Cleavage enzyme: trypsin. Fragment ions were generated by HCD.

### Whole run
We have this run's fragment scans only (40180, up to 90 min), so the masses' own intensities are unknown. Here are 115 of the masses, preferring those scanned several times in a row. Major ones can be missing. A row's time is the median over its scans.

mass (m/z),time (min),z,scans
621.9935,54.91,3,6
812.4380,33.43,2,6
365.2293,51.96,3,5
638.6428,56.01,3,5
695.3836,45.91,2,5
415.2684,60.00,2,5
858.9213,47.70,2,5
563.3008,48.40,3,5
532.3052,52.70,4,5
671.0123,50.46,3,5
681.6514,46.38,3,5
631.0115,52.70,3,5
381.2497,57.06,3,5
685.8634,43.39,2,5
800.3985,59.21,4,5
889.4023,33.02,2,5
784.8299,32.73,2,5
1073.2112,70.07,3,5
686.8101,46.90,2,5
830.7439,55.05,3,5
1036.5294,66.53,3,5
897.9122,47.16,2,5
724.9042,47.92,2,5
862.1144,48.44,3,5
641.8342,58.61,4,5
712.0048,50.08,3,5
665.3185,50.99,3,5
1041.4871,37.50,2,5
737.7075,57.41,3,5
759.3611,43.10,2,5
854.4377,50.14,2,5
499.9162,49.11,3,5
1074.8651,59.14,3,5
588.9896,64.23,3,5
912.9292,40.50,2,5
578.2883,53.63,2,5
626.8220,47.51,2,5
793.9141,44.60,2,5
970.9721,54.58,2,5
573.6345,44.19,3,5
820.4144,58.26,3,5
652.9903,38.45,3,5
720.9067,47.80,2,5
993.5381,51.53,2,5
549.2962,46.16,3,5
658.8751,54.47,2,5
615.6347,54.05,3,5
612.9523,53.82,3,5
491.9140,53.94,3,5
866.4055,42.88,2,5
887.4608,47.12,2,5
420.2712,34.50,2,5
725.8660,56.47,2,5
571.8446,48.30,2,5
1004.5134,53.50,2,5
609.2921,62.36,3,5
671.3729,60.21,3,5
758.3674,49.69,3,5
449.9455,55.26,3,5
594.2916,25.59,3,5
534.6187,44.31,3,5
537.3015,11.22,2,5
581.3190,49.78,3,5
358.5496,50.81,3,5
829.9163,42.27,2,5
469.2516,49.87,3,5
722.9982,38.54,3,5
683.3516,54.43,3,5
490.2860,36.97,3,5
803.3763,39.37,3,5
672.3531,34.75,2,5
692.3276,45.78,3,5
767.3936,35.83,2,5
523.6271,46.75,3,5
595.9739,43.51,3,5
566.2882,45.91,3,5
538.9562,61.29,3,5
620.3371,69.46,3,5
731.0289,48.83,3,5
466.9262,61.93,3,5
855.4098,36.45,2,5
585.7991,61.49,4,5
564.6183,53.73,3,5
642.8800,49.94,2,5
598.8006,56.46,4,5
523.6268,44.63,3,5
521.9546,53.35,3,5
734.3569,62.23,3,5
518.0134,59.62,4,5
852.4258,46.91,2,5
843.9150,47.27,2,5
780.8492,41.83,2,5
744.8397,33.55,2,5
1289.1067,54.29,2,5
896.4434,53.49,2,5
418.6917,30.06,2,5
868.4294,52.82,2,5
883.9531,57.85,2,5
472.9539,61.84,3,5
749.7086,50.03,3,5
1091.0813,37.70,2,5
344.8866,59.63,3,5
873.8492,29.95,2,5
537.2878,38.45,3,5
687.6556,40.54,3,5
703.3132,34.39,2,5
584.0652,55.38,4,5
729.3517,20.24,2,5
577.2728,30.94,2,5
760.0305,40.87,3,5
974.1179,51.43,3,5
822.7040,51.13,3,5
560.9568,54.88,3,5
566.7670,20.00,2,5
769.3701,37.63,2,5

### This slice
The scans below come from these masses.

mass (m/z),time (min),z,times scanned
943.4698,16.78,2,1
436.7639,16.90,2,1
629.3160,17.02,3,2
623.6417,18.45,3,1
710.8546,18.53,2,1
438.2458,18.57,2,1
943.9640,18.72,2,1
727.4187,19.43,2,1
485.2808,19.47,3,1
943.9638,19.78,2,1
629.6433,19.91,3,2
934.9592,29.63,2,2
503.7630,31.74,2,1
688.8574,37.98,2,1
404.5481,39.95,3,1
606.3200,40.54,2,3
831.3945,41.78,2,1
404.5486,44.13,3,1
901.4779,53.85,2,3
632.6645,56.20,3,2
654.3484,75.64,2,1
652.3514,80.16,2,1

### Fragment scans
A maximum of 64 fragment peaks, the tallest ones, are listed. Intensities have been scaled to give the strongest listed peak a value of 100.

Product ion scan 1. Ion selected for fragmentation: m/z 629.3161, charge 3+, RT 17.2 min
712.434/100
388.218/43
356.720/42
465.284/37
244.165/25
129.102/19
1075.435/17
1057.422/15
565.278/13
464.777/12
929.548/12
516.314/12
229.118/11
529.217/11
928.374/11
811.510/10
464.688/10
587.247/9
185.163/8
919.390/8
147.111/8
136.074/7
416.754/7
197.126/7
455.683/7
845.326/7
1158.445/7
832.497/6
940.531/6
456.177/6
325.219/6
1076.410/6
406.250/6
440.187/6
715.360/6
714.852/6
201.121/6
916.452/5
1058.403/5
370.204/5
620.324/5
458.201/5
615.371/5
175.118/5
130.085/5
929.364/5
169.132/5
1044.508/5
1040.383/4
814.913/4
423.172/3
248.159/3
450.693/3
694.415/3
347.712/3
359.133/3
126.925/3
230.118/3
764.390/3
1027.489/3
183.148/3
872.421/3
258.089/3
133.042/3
Identified fragments: y1-H2O at 129.102, y1-NH3 at 130.085, a1 at 133.042, y1 at 147.111, internal-VP-CO at 169.132, internal-VP at 197.126, internal-TV at 201.121, internal-VE at 229.118, b2 at 258.089, internal-PVK at 325.219, y7-H2O^2+ at 347.712, y7^2+ at 356.720, b3 at 359.133, y4-H2O at 370.204, y4 at 388.218, y8^2+ at 406.250, b4-H2O at 440.187, b4 at 458.201, y5 at 516.314, b5 at 587.247, y6 at 615.371, y7-H2O at 694.415, y7 at 712.434, y14^2+ at 714.852, y14^2+ 13C at 715.360, y15^2+ at 764.390, y8 at 811.510, y16^2+ at 814.913, b8 at 845.326, b9-H2O at 928.374, b9-NH3 at 929.364, y9 at 940.531, b10-H2O at 1057.422, b10-NH3 at 1058.403, b10 at 1075.435
Proposed sequence: C(cam)PTVESNGTEVPVKPGSK, almost certain

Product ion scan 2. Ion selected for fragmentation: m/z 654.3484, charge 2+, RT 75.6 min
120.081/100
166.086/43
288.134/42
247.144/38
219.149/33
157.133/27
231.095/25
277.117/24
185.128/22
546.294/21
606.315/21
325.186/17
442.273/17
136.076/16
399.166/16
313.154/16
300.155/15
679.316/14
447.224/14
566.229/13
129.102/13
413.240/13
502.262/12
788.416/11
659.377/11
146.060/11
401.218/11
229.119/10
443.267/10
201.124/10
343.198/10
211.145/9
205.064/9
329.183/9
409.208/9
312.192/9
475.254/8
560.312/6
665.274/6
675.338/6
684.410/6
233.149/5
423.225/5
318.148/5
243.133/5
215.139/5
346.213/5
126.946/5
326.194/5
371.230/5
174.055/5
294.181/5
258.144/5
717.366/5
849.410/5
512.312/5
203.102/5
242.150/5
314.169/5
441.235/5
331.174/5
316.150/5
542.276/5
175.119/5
Identified fragments: immonium F at 120.081, y2-H2O at 215.139, a2 at 219.149, y2 at 233.149, b2 at 247.144, internal-VEA at 300.155, internal-EAI at 314.169, b3 at 346.213, internal-PW(kyn)L at 401.218, internal-VEAI at 413.240, y3 at 423.225, internal-FVEA at 447.224, b4 at 475.254, y4-H2O at 502.262, b5 at 546.294, b6 at 659.377, b7 at 788.416
Proposed sequence: VFVEAIEPW(kyn)LT, highly likely

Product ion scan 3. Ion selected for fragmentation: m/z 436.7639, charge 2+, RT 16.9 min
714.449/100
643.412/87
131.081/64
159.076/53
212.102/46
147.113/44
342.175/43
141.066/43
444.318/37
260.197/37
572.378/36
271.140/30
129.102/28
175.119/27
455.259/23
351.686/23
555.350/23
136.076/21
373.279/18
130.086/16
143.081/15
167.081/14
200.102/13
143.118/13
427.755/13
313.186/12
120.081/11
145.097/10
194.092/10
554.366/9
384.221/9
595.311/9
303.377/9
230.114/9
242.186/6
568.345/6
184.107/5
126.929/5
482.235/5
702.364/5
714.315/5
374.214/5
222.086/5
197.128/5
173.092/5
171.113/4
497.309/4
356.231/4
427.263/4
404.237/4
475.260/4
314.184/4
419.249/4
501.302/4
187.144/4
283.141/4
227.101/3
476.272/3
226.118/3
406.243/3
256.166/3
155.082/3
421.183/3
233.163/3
Identified fragments: y1-H2O at 129.102, y1-NH3 at 130.086, a2 at 131.081, b2-H2O at 141.066, internal-AA at 143.081, internal-TA-CO at 145.097, y1 at 147.113, internal-TA-H2O at 155.082, b2 at 159.076, internal-TA at 173.092, internal-AQ at 200.102, b3-H2O at 212.102, b3 at 230.114, y2-H2O at 242.186, y2 at 260.197, internal-AAQ at 271.140, b4-H2O at 283.141, internal-QAI at 313.186, internal-AAQA at 342.175, y3 at 373.279, internal-AQAI at 384.221, p-H2O^2+ at 427.755, y4 at 444.318, b6-H2O at 482.235, y5-NH3 at 555.350, y5 at 572.378, y6 at 643.412, y7 at 714.449
Proposed sequence: GTAAQAILK, almost certain

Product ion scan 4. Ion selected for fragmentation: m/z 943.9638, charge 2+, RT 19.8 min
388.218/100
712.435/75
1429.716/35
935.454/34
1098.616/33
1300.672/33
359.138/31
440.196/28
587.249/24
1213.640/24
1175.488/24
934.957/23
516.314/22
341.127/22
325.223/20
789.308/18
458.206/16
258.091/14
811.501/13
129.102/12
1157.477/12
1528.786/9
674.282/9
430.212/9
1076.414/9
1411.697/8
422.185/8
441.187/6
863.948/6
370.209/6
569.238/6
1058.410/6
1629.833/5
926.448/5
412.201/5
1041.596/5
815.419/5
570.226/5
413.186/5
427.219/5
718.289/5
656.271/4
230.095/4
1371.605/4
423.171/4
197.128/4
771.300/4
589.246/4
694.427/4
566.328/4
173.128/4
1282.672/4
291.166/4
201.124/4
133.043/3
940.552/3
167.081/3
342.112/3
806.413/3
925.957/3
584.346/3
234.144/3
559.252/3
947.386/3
Compared with scan 1, this peptide measures about 0.99 Da heavier. The peaks in common include scan 1's b3, b4, b5, y4, y5, y7, y8 and y9. Shifted by that mass, divided by the ion's charge: scan 1's b10 to 1076.414, y16^2+ to 815.419.
Identified fragments: y1-H2O at 129.102, a1 at 133.043, internal-TV-CO at 173.128, internal-VP at 197.128, internal-TV at 201.124, a2 at 230.095, y2 at 234.144, b2 at 258.091, y3 at 291.166, internal-PVK at 325.223, b3-H2O at 341.127, b3 at 359.138, y4-H2O at 370.209, y4 at 388.218, internal-PTVE at 427.219, a4 at 430.212, b4-H2O at 440.196, b4 at 458.206, y5 at 516.314, a5 at 559.252, internal-PVKPGS at 566.328, b5-H2O at 569.238, b5 at 587.249, b6-H2O at 656.271, b6 at 674.282, y7-H2O at 694.427, y7 at 712.435, b7-H2O at 771.300, b7 at 789.308, y16-H2O^2+ at 806.413, y8 at 811.501, y16^2+ at 815.419, y17^2+ at 863.948, p-H2O^2+ at 934.957, p-NH3^2+ at 935.454, y9 at 940.552, b9 at 947.386, y10 at 1041.596, b10-H2O at 1058.410, b10 at 1076.414, y11 at 1098.616, b11-H2O at 1157.477, b11 at 1175.488, y12 at 1213.640, y13-H2O at 1282.672, y13 at 1300.672, b13 at 1371.605, y14-H2O at 1411.697, y14 at 1429.716, y15 at 1528.786, y16 at 1629.833
Proposed sequence: C(cam)PTVESN(deam)GTEVPVKPGSK, almost certain

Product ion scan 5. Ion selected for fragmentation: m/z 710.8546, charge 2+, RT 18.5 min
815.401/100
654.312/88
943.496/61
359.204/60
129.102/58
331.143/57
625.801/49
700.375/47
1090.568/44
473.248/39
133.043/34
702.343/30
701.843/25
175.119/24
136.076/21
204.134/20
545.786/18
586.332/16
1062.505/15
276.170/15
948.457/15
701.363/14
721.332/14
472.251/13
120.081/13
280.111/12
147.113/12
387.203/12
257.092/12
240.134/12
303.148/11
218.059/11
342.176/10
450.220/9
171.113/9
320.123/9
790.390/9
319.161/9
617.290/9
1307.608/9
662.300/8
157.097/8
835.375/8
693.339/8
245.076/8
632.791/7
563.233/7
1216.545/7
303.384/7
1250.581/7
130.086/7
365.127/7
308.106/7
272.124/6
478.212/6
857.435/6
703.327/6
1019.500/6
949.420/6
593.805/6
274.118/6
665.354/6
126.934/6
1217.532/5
Identified fragments: immonium F at 120.081, immonium C(cam) at 133.043, b2 at 171.113, y1 at 175.119, internal-GC(cam) at 218.059, internal-FK at 276.170, internal-C(cam)F-CO at 280.111, a3 at 303.148, internal-C(cam)F at 308.106, b3 at 331.143, y3-NH3 at 342.176, y3 at 359.204, internal-GC(cam)F at 365.127, a4 at 450.220, y8^2+ at 472.251, y4 at 473.248, b4 at 478.212, y9^2+ at 545.786, y5 at 586.332, y10-NH3^2+ at 617.290, y10^2+ at 625.801, y11^2+ at 654.312, a6 at 693.339, y6 at 700.375, p-H2O^2+ at 701.843, p-NH3^2+ at 702.343, b6-H2O at 703.327, b6 at 721.332, y7 at 815.401, b7 at 835.375, y8 at 943.496, b8 at 948.457, b9 at 1062.505, y9 at 1090.568, y11 at 1307.608
Proposed sequence: IGC(cam)FKDNINPSR, almost certain

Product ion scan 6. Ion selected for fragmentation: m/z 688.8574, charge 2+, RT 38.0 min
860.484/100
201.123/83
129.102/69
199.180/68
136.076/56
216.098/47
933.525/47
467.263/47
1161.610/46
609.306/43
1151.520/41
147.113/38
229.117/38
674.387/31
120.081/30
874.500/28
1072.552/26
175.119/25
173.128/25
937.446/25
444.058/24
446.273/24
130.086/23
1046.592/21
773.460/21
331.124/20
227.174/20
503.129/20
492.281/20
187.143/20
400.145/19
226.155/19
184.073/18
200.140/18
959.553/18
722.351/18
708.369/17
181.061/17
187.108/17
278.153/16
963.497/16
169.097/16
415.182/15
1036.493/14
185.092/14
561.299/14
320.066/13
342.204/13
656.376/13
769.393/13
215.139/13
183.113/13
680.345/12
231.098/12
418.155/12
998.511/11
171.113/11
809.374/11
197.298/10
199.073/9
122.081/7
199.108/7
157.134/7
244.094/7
Identified fragments: y1 at 175.119, b2-NH3 at 199.073, b2 at 216.098, b3 at 331.124, b4-H2O at 400.145, b4 at 418.155, y4 at 446.273, y5 at 561.299, y6-H2O at 656.376, y6 at 674.387, p-NH3^2+ at 680.345, y7 at 773.460, y8 at 860.484, y9 at 959.553, y10 at 1046.592, y11 at 1161.610
Proposed sequence: SQDSVSVIDSIAR, almost certain

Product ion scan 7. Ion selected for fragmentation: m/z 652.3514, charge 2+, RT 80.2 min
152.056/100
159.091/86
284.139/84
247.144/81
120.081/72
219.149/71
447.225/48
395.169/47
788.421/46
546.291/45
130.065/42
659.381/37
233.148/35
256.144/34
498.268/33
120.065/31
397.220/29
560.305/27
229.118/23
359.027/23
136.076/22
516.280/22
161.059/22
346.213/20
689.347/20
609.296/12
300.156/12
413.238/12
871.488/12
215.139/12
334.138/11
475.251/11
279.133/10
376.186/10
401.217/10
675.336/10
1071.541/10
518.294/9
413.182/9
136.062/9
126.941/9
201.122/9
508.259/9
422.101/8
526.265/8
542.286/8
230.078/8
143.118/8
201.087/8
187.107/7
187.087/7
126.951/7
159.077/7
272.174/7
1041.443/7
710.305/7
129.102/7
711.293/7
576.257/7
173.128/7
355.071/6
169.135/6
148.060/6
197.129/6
Relative to scan 2, the neutral mass is about 3.99 Da lighter. Shared peaks include that scan's b2, b3, b4, b5, b6, b7 and y2.
Identified fragments: y1 at 120.065, immonium F at 120.081, immonium W at 159.091, internal-EA at 201.087, internal-VE-CO at 201.122, y2-H2O at 215.139, a2 at 219.149, internal-VE at 229.118, y2 at 233.148, b2 at 247.144, internal-PW-CO at 256.144, internal-PW at 284.139, internal-VEA at 300.156, b3 at 346.213, internal-FVE at 376.186, internal-EPW-H2O at 395.169, internal-PWL at 397.220, y3-H2O at 401.217, internal-EPW at 413.182, internal-VEAI at 413.238, internal-FVEA at 447.225, b4 at 475.251, y4-H2O at 498.268, y4 at 516.280, a5 at 518.294, internal-IEPW at 526.265, b5 at 546.291, b6 at 659.381, b7 at 788.421, b9 at 1071.541
Proposed sequence: VFVEAIEPWLT, almost certain

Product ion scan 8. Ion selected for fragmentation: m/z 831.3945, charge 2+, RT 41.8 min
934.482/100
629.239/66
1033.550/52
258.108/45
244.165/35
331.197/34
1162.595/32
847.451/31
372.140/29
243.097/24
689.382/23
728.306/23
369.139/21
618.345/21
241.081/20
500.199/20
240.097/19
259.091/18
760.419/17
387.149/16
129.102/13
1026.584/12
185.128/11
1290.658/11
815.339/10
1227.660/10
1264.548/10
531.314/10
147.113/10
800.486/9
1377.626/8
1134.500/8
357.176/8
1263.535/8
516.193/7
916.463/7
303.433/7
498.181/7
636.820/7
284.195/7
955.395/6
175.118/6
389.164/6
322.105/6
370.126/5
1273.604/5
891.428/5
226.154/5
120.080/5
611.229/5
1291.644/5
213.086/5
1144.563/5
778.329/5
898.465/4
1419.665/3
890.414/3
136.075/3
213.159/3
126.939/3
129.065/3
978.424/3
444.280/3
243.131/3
Identified fragments: y1-H2O at 129.102, y1 at 147.113, y2-H2O at 226.154, internal-EQ-H2O at 240.097, internal-EE-H2O at 241.081, b2 at 243.097, y2 at 244.165, internal-EQ at 258.108, internal-EE at 259.091, y3 at 331.197, internal-QEV at 357.176, internal-EEQ-H2O at 369.139, b3 at 372.140, internal-EEQ at 387.149, y4 at 444.280, b4 at 500.199, internal-EEQE at 516.193, y5 at 531.314, b5-H2O at 611.229, y6 at 618.345, b5 at 629.239, y13-H2O^2+ at 636.820, y7 at 689.382, b6 at 728.306, y8 at 760.419, b7 at 815.339, y9 at 847.451, y10-H2O at 916.463, y10 at 934.482, b9-H2O at 955.395, y11 at 1033.550, y12 at 1162.595, y13 at 1290.658
Proposed sequence: (ac)-AEEQEVSSAASSLSPK, almost certain

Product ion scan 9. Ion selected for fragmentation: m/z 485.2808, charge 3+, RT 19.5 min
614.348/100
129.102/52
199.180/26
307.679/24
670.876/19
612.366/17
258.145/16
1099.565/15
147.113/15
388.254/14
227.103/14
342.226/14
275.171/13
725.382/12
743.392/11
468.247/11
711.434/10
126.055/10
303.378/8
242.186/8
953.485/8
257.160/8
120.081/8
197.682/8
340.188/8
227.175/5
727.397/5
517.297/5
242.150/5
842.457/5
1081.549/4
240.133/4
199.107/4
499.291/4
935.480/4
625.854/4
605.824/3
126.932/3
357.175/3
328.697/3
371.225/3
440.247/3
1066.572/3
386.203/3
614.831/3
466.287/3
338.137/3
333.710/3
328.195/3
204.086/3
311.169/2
Identified fragments: y1-H2O at 129.102, y1 at 147.113, internal-EP-CO at 199.107, a2 at 199.180, internal-EP at 227.103, b2 at 227.175, internal-IQ at 242.150, internal-LK at 242.186, y2-H2O at 257.160, y2-NH3 at 258.145, y2 at 275.171, y5^2+ at 307.679, internal-PEI at 340.188, internal-EQV at 357.175, y3-NH3 at 371.225, internal-KEQ at 386.203, y3 at 388.254, internal-PEIQ at 468.247, y4-H2O at 499.291, y4 at 517.297, y10-NH3^2+ at 605.824, b5 at 612.366, y5 at 614.348, y11^2+ at 670.876, b6 at 711.434, y6-H2O at 725.382, y6 at 743.392, y7 at 842.457, y8-NH3 at 953.485, b9 at 1066.572, y9-H2O at 1081.549, y9 at 1099.565
Proposed sequence: ILKEQVEPEIQK, almost certain

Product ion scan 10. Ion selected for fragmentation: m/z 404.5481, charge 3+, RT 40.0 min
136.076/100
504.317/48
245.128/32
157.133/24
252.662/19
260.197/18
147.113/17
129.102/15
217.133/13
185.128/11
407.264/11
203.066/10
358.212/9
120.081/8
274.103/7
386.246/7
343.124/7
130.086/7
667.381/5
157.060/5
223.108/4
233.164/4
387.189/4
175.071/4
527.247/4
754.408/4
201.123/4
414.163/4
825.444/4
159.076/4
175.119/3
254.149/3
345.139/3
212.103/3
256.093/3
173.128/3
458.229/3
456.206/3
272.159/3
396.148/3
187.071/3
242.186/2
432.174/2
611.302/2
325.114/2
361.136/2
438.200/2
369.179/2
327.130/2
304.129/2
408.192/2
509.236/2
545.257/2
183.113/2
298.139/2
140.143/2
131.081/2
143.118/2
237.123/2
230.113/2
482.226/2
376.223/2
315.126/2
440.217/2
Identified fragments: immonium F at 120.081, y1-H2O at 129.102, y1-NH3 at 130.086, internal-AS-CO at 131.081, immonium Y at 136.076, y1 at 147.113, a2 at 157.133, internal-AS at 159.076, internal-LS-CO at 173.128, internal-SD-CO at 175.071, internal-LS-H2O at 183.113, b2 at 185.128, internal-DA at 187.071, internal-LS at 201.123, internal-SD at 203.066, internal-PF-CO at 217.133, y2-H2O at 242.186, internal-PF at 245.128, y4^2+ at 252.662, b3-H2O at 254.149, internal-SDA-H2O at 256.093, y2 at 260.197, b3 at 272.159, internal-SDA at 274.103, internal-PFI at 358.212, internal-SDAS at 361.136, b4-H2O at 369.179, b4 at 387.189, y3 at 407.264, internal-YPF at 408.192, b5-H2O at 440.217, b5 at 458.229, y4 at 504.317, b6-H2O at 527.247, b6 at 545.257, y5 at 667.381, y6 at 754.408, y7 at 825.444
Proposed sequence: ALSDASYPFIK, almost certain

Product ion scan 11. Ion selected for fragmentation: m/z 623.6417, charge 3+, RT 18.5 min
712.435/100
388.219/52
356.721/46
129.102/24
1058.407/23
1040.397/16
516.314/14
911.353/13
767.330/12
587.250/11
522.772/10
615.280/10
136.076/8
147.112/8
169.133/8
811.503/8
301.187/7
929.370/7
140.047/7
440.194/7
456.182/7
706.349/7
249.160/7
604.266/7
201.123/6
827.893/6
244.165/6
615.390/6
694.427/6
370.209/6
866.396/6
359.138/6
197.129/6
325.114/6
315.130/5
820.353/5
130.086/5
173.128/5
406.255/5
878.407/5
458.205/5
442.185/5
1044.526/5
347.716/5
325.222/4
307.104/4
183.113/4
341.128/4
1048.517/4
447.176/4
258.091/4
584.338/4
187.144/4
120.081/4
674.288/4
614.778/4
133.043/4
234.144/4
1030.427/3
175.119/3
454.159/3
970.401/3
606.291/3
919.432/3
Compared with scan 1, the neutral mass is about 17.02 Da lighter. Shared peaks include that scan's b5, y1, y4, y5, y7, y7^2+, y8 and y8^2+. Moved by the same mass, divided by the ion's charge: that scan's b10 to 1058.407, y14^2+ to 706.349.
Identified fragments: y1-H2O at 129.102, y1-NH3 at 130.086, a1 at 133.043, y1 at 147.112, internal-VP-CO at 169.133, internal-TV-CO at 173.128, internal-TV-H2O at 183.113, internal-VP at 197.129, internal-TV at 201.123, y2 at 234.144, b2 at 258.091, internal-PVK at 325.222, b3-H2O at 341.128, y7-H2O^2+ at 347.716, y7^2+ at 356.721, b3 at 359.138, y4-H2O at 370.209, y4 at 388.219, y8^2+ at 406.255, b4-H2O at 440.194, b4 at 458.205, y5 at 516.314, b5 at 587.250, y6 at 615.390, b6 at 674.288, y7-H2O at 694.427, y14^2+ at 706.349, y7 at 712.435, y8 at 811.503, b9-H2O at 911.353, b9 at 929.370, b10-H2O at 1040.397, b10 at 1058.407
Proposed sequence: C(cam)PTVESN(-nh3)GTEVPVKPGSK, more likely than not

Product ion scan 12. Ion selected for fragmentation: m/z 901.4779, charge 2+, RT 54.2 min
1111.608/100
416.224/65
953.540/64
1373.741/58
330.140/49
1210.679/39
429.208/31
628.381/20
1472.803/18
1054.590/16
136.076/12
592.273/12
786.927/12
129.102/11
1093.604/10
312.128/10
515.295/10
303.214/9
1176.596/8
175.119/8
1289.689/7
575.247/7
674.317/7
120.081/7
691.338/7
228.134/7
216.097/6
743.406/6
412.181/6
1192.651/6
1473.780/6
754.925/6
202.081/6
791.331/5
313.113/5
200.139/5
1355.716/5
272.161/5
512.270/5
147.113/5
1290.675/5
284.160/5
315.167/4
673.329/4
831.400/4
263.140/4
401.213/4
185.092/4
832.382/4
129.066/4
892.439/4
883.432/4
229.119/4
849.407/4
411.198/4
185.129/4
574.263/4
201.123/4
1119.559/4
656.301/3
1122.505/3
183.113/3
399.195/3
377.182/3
Identified fragments: immonium Y at 136.076, y1 at 175.119, internal-PS at 185.092, internal-QV-CO at 200.139, internal-ID-CO at 201.123, b2 at 202.081, internal-SQ at 216.097, internal-QV at 228.134, internal-ID at 229.119, internal-VY at 263.140, internal-VPS at 284.160, b3-H2O at 312.128, b3-NH3 at 313.113, internal-SQV at 315.167, b3 at 330.140, y4-NH3 at 399.195, a4 at 401.213, b4-H2O at 411.198, b4-NH3 at 412.181, y4 at 416.224, b4 at 429.208, y5 at 515.295, b5-H2O at 574.263, b5-NH3 at 575.247, b5 at 592.273, y6 at 628.381, b6-H2O at 673.329, b6-NH3 at 674.317, b6 at 691.338, y7 at 743.406, b8-H2O at 831.400, b8-NH3 at 832.382, b8 at 849.407, y9 at 953.540, y10 at 1054.590, y11-H2O at 1093.604, y11 at 1111.608, y12-H2O at 1192.651, y12 at 1210.679, y13-H2O at 1355.716, y13 at 1373.741, y14 at 1472.803
Proposed sequence: NSQVYVGTPIDLVPSGR, almost certain

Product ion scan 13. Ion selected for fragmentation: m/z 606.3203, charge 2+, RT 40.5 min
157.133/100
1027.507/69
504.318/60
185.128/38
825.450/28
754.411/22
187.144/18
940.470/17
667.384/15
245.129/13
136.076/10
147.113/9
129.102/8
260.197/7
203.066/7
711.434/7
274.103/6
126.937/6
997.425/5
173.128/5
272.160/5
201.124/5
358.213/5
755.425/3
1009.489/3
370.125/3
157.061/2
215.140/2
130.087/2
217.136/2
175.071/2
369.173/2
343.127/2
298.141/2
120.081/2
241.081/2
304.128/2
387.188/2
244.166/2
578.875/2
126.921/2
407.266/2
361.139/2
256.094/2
Same neutral mass as scan 10, in a different charge state. Recurring here: scan 10's b4, y1, y2, y3, y4, y5, y6 and y7.
Identified fragments: immonium F at 120.081, y1-H2O at 129.102, y1-NH3 at 130.087, immonium Y at 136.076, y1 at 147.113, a2 at 157.133, internal-LS-CO at 173.128, internal-SD-CO at 175.071, b2 at 185.128, internal-LS at 201.124, internal-SD at 203.066, a3 at 244.166, internal-PF at 245.129, internal-SDA-H2O at 256.094, y2 at 260.197, b3 at 272.160, internal-SDA at 274.103, internal-PFI at 358.213, b4-H2O at 369.173, b4 at 387.188, y3 at 407.266, y4 at 504.318, y5 at 667.384, y6 at 754.411, y7 at 825.450, y8 at 940.470, y9-H2O at 1009.489, y9 at 1027.507
Proposed sequence: ALSDASYPFIK, almost certain

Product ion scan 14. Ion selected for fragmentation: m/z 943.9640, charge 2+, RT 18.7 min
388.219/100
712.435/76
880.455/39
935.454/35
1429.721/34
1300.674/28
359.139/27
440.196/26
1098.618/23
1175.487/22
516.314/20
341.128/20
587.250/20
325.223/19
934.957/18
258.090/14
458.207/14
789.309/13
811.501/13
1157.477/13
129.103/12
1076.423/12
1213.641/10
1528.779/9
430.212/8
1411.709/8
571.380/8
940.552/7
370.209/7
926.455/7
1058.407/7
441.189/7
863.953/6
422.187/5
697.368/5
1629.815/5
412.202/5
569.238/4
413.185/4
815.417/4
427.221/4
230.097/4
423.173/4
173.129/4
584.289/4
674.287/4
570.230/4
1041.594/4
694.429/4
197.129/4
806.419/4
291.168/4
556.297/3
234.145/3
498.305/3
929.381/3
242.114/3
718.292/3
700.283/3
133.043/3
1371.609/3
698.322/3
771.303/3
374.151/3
The same precursor as scan 4. Shared peaks include that scan's y10, y11, y12, y13, y14, y15, y16^2+ and y17^2+.
Identified fragments: y1-H2O at 129.103, a1 at 133.043, internal-VP at 197.129, a2 at 230.097, y2 at 234.145, internal-PGS at 242.114, b2 at 258.090, y3 at 291.168, internal-PVK at 325.223, b3-H2O at 341.128, b3 at 359.139, y4-H2O at 370.209, y4 at 388.219, internal-PTVE at 427.221, a4 at 430.212, b4-H2O at 440.196, b4 at 458.207, y5-H2O at 498.305, y5 at 516.314, b5-H2O at 569.238, b5 at 587.250, b6 at 674.287, y7-H2O at 694.429, y7 at 712.435, b7-H2O at 771.303, b7 at 789.309, y16-H2O^2+ at 806.419, y8 at 811.501, y16^2+ at 815.417, y17^2+ at 863.953, p-H2O^2+ at 934.957, p-NH3^2+ at 935.454, y9 at 940.552, y10 at 1041.594, b10-H2O at 1058.407, b10 at 1076.423, y11 at 1098.618, b11-H2O at 1157.477, b11 at 1175.487, y12 at 1213.641, y13 at 1300.674, b13 at 1371.609, y14-H2O at 1411.709, y14 at 1429.721, y15 at 1528.779
Proposed sequence: C(cam)PTVESN(deam)GTEVPVKPGSK, almost certain

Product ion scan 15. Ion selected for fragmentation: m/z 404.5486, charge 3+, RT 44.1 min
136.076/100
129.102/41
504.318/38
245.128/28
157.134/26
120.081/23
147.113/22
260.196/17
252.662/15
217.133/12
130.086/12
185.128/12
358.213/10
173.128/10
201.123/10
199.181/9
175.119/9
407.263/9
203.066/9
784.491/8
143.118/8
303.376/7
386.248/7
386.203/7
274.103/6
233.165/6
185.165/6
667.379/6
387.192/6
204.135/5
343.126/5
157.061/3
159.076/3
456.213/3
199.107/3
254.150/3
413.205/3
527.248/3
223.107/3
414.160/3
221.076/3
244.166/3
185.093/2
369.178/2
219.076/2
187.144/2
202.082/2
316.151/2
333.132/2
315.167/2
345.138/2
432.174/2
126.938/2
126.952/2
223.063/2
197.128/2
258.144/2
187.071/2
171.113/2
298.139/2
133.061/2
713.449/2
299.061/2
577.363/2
Same precursor as scan 10, but 4 min later. The peaks in common include scan 10's b2, b4, y1, y2, y3, y4, y4^2+ and y5.
Identified fragments: immonium F at 120.081, y1-H2O at 129.102, y1-NH3 at 130.086, immonium Y at 136.076, y1 at 147.113, a2 at 157.134, internal-AS at 159.076, internal-LS-CO at 173.128, b2 at 185.128, internal-DA at 187.071, internal-LS at 201.123, internal-SD at 203.066, y3^2+ at 204.135, internal-PF-CO at 217.133, a3 at 244.166, internal-PF at 245.128, y4^2+ at 252.662, b3-H2O at 254.150, y2 at 260.196, internal-SDA at 274.103, internal-LSD-H2O at 298.139, internal-LSD at 316.151, internal-PFI at 358.213, b4-H2O at 369.178, b4 at 387.192, y3 at 407.263, y4 at 504.318, b6-H2O at 527.248, y5 at 667.379
Proposed sequence: ALSDASYPFIK, almost certain

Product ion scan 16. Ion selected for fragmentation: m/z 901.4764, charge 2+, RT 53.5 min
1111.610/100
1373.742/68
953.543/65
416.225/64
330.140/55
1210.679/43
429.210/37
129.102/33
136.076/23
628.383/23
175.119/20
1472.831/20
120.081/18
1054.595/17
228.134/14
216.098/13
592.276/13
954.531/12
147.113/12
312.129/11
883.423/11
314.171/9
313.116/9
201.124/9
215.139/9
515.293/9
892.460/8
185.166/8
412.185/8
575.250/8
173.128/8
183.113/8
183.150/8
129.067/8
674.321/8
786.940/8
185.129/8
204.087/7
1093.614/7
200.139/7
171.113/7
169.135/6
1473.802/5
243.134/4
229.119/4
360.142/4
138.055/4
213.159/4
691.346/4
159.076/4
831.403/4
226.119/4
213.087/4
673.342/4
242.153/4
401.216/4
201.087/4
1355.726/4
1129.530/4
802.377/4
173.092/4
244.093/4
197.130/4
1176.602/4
Same precursor as scan 12. Recurring here: that scan's y5, y6, y9, y10, y11, y12, y13 and y14.
Identified fragments: immonium Y at 136.076, internal-GT at 159.076, internal-VP-CO at 169.135, y1 at 175.119, internal-LV-CO at 185.166, internal-VP at 197.130, internal-QV-CO at 200.139, internal-ID-CO at 201.124, internal-LV at 213.159, internal-SQ at 216.098, internal-QV at 228.134, internal-ID at 229.119, b3-H2O at 312.129, b3-NH3 at 313.116, b3 at 330.140, a4 at 401.216, b4-NH3 at 412.185, y4 at 416.225, b4 at 429.210, y5 at 515.293, b5-NH3 at 575.250, b5 at 592.276, y6 at 628.383, b6-NH3 at 674.321, b6 at 691.346, b8-H2O at 831.403, p-H2O^2+ at 892.460, y9 at 953.543, y10 at 1054.595, y11-H2O at 1093.614, y11 at 1111.610, y12 at 1210.679, y13-H2O at 1355.726, y13 at 1373.742, y14 at 1472.831
Proposed sequence: NSQVYVGTPIDLVPSGR, almost certain

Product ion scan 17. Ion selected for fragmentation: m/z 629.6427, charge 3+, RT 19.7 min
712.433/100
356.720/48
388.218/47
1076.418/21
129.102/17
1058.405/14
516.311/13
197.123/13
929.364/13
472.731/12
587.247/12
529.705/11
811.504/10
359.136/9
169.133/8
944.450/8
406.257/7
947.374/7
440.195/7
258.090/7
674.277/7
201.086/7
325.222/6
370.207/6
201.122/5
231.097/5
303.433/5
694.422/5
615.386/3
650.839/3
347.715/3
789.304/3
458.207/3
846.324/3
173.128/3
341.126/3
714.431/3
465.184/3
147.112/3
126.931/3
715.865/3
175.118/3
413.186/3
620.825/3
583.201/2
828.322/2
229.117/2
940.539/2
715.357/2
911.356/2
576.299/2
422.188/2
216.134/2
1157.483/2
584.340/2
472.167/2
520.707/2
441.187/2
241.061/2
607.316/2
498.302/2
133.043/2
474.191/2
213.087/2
The same neutral mass as scan 4, in a different charge state and at about the same time. The peaks in common include that scan's b7, b9, b10, y4, y5, y7, y8 and y9.
Identified fragments: y1-H2O at 129.102, a1 at 133.043, y1 at 147.112, internal-TV-CO at 173.128, internal-TV at 201.122, internal-TE-H2O at 213.087, y2-H2O at 216.134, internal-VE at 229.117, internal-TE at 231.097, b2 at 258.090, internal-PVK at 325.222, b3-H2O at 341.126, y7-H2O^2+ at 347.715, y7^2+ at 356.720, b3 at 359.136, y4-H2O at 370.207, y4 at 388.218, y8^2+ at 406.257, b4-H2O at 440.195, b4 at 458.207, y5-H2O at 498.302, y5 at 516.311, y17^3+ at 576.299, b5 at 587.247, y12^2+ at 607.316, y6 at 615.386, y13^2+ at 650.839, b6 at 674.277, y7-H2O at 694.422, y7 at 712.433, y14^2+ at 715.357, y14^2+ 13C at 715.865, b7 at 789.304, y8 at 811.504, b8-H2O at 828.322, b8 at 846.324, b9-H2O at 929.364, y9 at 940.539, b9 at 947.374, b10-H2O at 1058.405, b10 at 1076.418, b11-H2O at 1157.483
Proposed sequence: C(cam)PTVESN(deam)GTEVPVKPGSK, highly likely

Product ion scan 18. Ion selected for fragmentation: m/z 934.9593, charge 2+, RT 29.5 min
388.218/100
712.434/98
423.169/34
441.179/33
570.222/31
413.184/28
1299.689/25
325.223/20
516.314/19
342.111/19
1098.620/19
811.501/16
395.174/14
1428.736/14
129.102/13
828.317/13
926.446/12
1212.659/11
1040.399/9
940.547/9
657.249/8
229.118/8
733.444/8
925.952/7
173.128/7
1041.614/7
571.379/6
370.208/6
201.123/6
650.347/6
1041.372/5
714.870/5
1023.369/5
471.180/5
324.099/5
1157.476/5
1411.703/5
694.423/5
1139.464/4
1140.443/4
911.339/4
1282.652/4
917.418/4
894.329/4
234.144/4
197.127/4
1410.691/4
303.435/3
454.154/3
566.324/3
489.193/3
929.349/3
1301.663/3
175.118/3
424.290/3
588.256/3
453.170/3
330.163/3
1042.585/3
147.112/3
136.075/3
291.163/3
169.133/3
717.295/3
Compared with scan 1, this peptide measures about 17.02 Da lighter. The peaks in common include that scan's y1, y4, y5, y7, y8 and y9. Moved by the same mass: that scan's b3 to 342.111, b4 to 441.179, b5 to 570.222, b8 to 828.317.
Identified fragments: y1-H2O at 129.102, y1 at 147.112, internal-VP-CO at 169.133, internal-TV-CO at 173.128, internal-VP at 197.127, internal-TV at 201.123, internal-VE at 229.118, y2 at 234.144, y3 at 291.163, b3-H2O at 324.099, internal-PVK at 325.223, internal-TVE at 330.163, b3 at 342.111, y4-H2O at 370.208, y4 at 388.218, a4 at 413.184, b4-H2O at 423.169, internal-VPVK at 424.290, b4 at 441.179, y5 at 516.314, internal-PVKPGS at 566.324, b5 at 570.222, y13^2+ at 650.347, b6 at 657.249, y7-H2O at 694.423, y7 at 712.434, y14^2+ at 714.870, y8 at 811.501, b8 at 828.317, p-H2O^2+ at 925.952, p-NH3^2+ at 926.446, y9 at 940.547, b10-H2O at 1040.399, b10-NH3 at 1041.372, y11 at 1098.620, b11-H2O at 1139.464, b11-NH3 at 1140.443, b11 at 1157.476, y12 at 1212.659, y13-NH3 at 1282.652, y13 at 1299.689, y14-NH3 at 1411.703, y14 at 1428.736
Proposed sequence: C(pyrocam)PTVESNGTEVPVKPGSK, more likely than not

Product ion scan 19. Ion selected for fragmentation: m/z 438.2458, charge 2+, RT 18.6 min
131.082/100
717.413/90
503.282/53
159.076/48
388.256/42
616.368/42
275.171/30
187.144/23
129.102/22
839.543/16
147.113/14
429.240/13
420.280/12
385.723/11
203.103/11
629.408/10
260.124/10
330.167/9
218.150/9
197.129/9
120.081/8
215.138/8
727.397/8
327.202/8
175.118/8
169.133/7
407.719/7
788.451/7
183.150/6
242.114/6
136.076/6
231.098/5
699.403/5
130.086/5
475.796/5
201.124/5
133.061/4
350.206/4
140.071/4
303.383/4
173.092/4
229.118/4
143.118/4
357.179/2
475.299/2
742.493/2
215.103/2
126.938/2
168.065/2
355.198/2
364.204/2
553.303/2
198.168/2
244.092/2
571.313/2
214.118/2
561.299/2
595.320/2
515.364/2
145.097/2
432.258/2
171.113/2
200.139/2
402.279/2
Identified fragments: y1-H2O at 129.102, y1-NH3 at 130.086, a2 at 131.082, internal-IG-CO at 143.118, internal-AT-CO at 145.097, y1 at 147.113, b2 at 159.076, internal-IG at 171.113, internal-AT at 173.092, internal-TL-CO at 187.144, internal-TL-H2O at 197.129, y2-H2O at 200.139, y2-NH3 at 201.124, internal-TL at 215.138, y2 at 218.150, internal-LD at 229.118, b3-H2O at 242.114, b3 at 260.124, y3 at 275.171, internal-TLD at 330.167, y7-H2O^2+ at 350.206, b4-H2O at 355.198, internal-DIGA at 357.179, y8-H2O^2+ at 385.723, y4 at 388.256, p-H2O^2+ at 429.240, y5 at 503.282, y6 at 616.368, y7-H2O at 699.403, y7 at 717.413, y8 at 788.451
Proposed sequence: SATLDIGAK, almost certain

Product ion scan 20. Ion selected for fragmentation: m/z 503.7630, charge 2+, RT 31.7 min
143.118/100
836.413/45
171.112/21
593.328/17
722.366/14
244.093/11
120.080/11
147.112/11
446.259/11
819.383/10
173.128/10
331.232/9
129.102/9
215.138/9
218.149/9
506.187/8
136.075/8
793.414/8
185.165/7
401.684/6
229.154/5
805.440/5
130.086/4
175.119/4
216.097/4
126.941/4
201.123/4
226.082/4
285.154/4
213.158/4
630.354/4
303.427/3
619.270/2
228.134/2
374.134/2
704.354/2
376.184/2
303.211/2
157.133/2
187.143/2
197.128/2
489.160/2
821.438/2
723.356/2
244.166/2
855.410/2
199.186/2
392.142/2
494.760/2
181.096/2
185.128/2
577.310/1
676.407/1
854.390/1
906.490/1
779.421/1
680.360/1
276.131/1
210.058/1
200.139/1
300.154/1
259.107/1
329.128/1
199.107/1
Identified fragments: immonium F at 120.080, y1-H2O at 129.102, y1-NH3 at 130.086, a2 at 143.118, y1 at 147.112, internal-LA-CO at 157.133, b2 at 171.112, internal-LA at 185.128, y2-H2O at 200.139, y2-NH3 at 201.123, internal-NE-CO at 216.097, y2 at 218.149, internal-NE-H2O at 226.082, internal-IN at 228.134, internal-NE at 244.093, b3 at 285.154, internal-DLA at 300.154, y3 at 331.232, internal-EFD-H2O at 374.134, internal-FDL at 376.184, internal-EFD at 392.142, y4 at 446.259, p-H2O^2+ at 494.760, internal-NEFD at 506.187, y5 at 593.328, y6-H2O at 704.354, y6 at 722.366, y7-NH3 at 819.383, y7 at 836.413
Proposed sequence: GINEFDLAK, almost certain

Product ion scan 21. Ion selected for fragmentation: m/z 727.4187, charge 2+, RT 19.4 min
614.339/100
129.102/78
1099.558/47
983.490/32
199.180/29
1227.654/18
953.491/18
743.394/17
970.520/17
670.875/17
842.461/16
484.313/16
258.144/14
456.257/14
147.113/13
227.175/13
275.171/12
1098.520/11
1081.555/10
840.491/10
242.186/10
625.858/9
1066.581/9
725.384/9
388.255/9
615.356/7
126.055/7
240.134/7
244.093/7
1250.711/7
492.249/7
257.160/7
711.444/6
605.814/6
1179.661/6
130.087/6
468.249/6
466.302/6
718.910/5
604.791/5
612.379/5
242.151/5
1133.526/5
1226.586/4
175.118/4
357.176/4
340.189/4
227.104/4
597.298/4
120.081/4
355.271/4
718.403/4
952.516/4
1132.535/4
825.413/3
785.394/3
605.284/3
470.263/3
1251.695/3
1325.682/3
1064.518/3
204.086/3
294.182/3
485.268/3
Same neutral mass as scan 9, at another charge and at about the same time. Shared peaks include that scan's b9, y1, y2, y3, y6, y7, y9 and y11^2+.
Identified fragments: y1-H2O at 129.102, y1-NH3 at 130.087, y1 at 147.113, a2 at 199.180, internal-EP at 227.104, b2 at 227.175, internal-IQ at 242.151, internal-LK at 242.186, y2-H2O at 257.160, y2-NH3 at 258.144, y2 at 275.171, internal-PEI at 340.189, b3 at 355.271, internal-EQV at 357.176, y3 at 388.255, b4-H2O at 466.302, internal-PEIQ at 468.249, b4 at 484.313, internal-KEQV at 485.268, y10-NH3^2+ at 605.814, b5 at 612.379, y11^2+ at 670.875, b6 at 711.444, p-H2O^2+ at 718.403, p-NH3^2+ at 718.910, y6-H2O at 725.384, y6 at 743.394, b7 at 840.491, y7 at 842.461, y8-H2O at 952.516, y8-NH3 at 953.491, y8 at 970.520, b9 at 1066.581, y9-H2O at 1081.555, y9 at 1099.558, b10 at 1179.661, y10 at 1227.654
Proposed sequence: ILKEQVEPEIQK, almost certain

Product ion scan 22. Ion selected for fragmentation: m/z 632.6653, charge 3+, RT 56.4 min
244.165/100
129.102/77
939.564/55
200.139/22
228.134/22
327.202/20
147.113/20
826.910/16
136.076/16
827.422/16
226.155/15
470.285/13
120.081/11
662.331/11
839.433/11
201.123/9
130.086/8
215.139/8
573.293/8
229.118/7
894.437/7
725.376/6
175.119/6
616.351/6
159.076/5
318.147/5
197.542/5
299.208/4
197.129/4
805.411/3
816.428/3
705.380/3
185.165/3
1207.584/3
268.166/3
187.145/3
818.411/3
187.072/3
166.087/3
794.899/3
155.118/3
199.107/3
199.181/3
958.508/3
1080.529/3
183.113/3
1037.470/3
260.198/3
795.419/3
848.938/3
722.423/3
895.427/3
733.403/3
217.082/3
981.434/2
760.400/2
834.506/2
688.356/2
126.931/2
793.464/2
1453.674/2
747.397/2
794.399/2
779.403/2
Identified fragments: y1-H2O at 129.102, y1-NH3 at 130.086, immonium Y at 136.076, y1 at 147.113, b2-NH3 at 183.113, b2 at 200.139, y2-H2O at 226.155, y2 at 244.165, b3 at 299.208, internal-VM(ox)A at 318.147, b6 at 616.351, b12^2+ at 662.331, y6 at 688.356, b14-H2O^2+ at 760.400, b7 at 779.403, b15-NH3^2+ at 818.411, b15^2+ at 826.910, y15^2+ at 848.938, b8 at 894.437, b10 at 1080.529
Proposed sequence: AKVM(ox)AVYN(deam)SVKDITDPK, almost certain

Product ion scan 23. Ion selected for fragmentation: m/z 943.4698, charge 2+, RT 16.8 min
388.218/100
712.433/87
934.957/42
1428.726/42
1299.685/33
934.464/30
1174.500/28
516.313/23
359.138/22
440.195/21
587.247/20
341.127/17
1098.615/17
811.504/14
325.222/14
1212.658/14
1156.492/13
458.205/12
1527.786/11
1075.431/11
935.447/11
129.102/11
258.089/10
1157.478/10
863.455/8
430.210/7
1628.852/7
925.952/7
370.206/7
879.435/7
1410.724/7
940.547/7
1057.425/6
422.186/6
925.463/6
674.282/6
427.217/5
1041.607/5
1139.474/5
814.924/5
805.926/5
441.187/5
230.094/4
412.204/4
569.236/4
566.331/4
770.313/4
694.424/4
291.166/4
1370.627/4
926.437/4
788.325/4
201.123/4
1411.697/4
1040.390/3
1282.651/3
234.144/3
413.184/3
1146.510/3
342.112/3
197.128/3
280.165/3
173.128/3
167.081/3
Same neutral mass as scan 1, at another charge and at about the same time. Recurring here: scan 1's b5, b10, y4, y5, y7, y8, y9 and y16^2+.
Identified fragments: y1-H2O at 129.102, internal-TV-CO at 173.128, internal-VP at 197.128, internal-TV at 201.123, a2 at 230.094, y2 at 234.144, b2 at 258.089, y3 at 291.166, internal-PVK at 325.222, b3-H2O at 341.127, b3 at 359.138, y4-H2O at 370.206, y4 at 388.218, internal-PTVE at 427.217, a4 at 430.210, b4-H2O at 440.195, b4 at 458.205, y5 at 516.313, internal-PVKPGS at 566.331, b5-H2O at 569.236, b5 at 587.247, b6 at 674.282, y7-H2O at 694.424, y7 at 712.433, b7-H2O at 770.313, b7 at 788.325, y16-H2O^2+ at 805.926, y8 at 811.504, y16^2+ at 814.924, y17^2+ at 863.455, p-H2O^2+ at 934.464, p-NH3^2+ at 934.957, y9 at 940.547, y10 at 1041.607, b10-H2O at 1057.425, b10 at 1075.431, y11 at 1098.615, a11 at 1146.510, b11-H2O at 1156.492, b11-NH3 at 1157.478, b11 at 1174.500, y12 at 1212.658, y13-NH3 at 1282.651, y13 at 1299.685, b13 at 1370.627, y14-H2O at 1410.724, y14-NH3 at 1411.697, y14 at 1428.726, y15 at 1527.786, y16 at 1628.852
Proposed sequence: C(cam)PTVESNGTEVPVKPGSK, almost certain

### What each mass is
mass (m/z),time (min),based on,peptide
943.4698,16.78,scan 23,C(cam)PTVESNGTEVPVKPGSK
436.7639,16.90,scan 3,GTAAQAILK
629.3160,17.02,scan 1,C(cam)PTVESNGTEVPVKPGSK
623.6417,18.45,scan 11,C(cam)PTVESN(-nh3)GTEVPVKPGSK (uncertain)
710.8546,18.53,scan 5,IGC(cam)FKDNINPSR
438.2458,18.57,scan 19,SATLDIGAK
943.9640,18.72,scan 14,C(cam)PTVESN(deam)GTEVPVKPGSK
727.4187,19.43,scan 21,ILKEQVEPEIQK
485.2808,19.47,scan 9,ILKEQVEPEIQK
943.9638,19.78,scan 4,C(cam)PTVESN(deam)GTEVPVKPGSK
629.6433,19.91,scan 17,C(cam)PTVESN(deam)GTEVPVKPGSK
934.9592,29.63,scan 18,C(pyrocam)PTVESNGTEVPVKPGSK (uncertain)
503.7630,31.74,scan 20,GINEFDLAK
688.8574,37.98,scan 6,SQDSVSVIDSIAR
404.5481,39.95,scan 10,ALSDASYPFIK
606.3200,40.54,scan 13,ALSDASYPFIK
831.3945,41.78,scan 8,(ac)-AEEQEVSSAASSLSPK
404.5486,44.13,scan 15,ALSDASYPFIK
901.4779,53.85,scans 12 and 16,NSQVYVGTPIDLVPSGR
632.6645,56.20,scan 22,AKVM(ox)AVYN(deam)SVKDITDPK
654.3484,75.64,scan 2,VFVEAIEPW(kyn)LT
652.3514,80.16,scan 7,VFVEAIEPWLT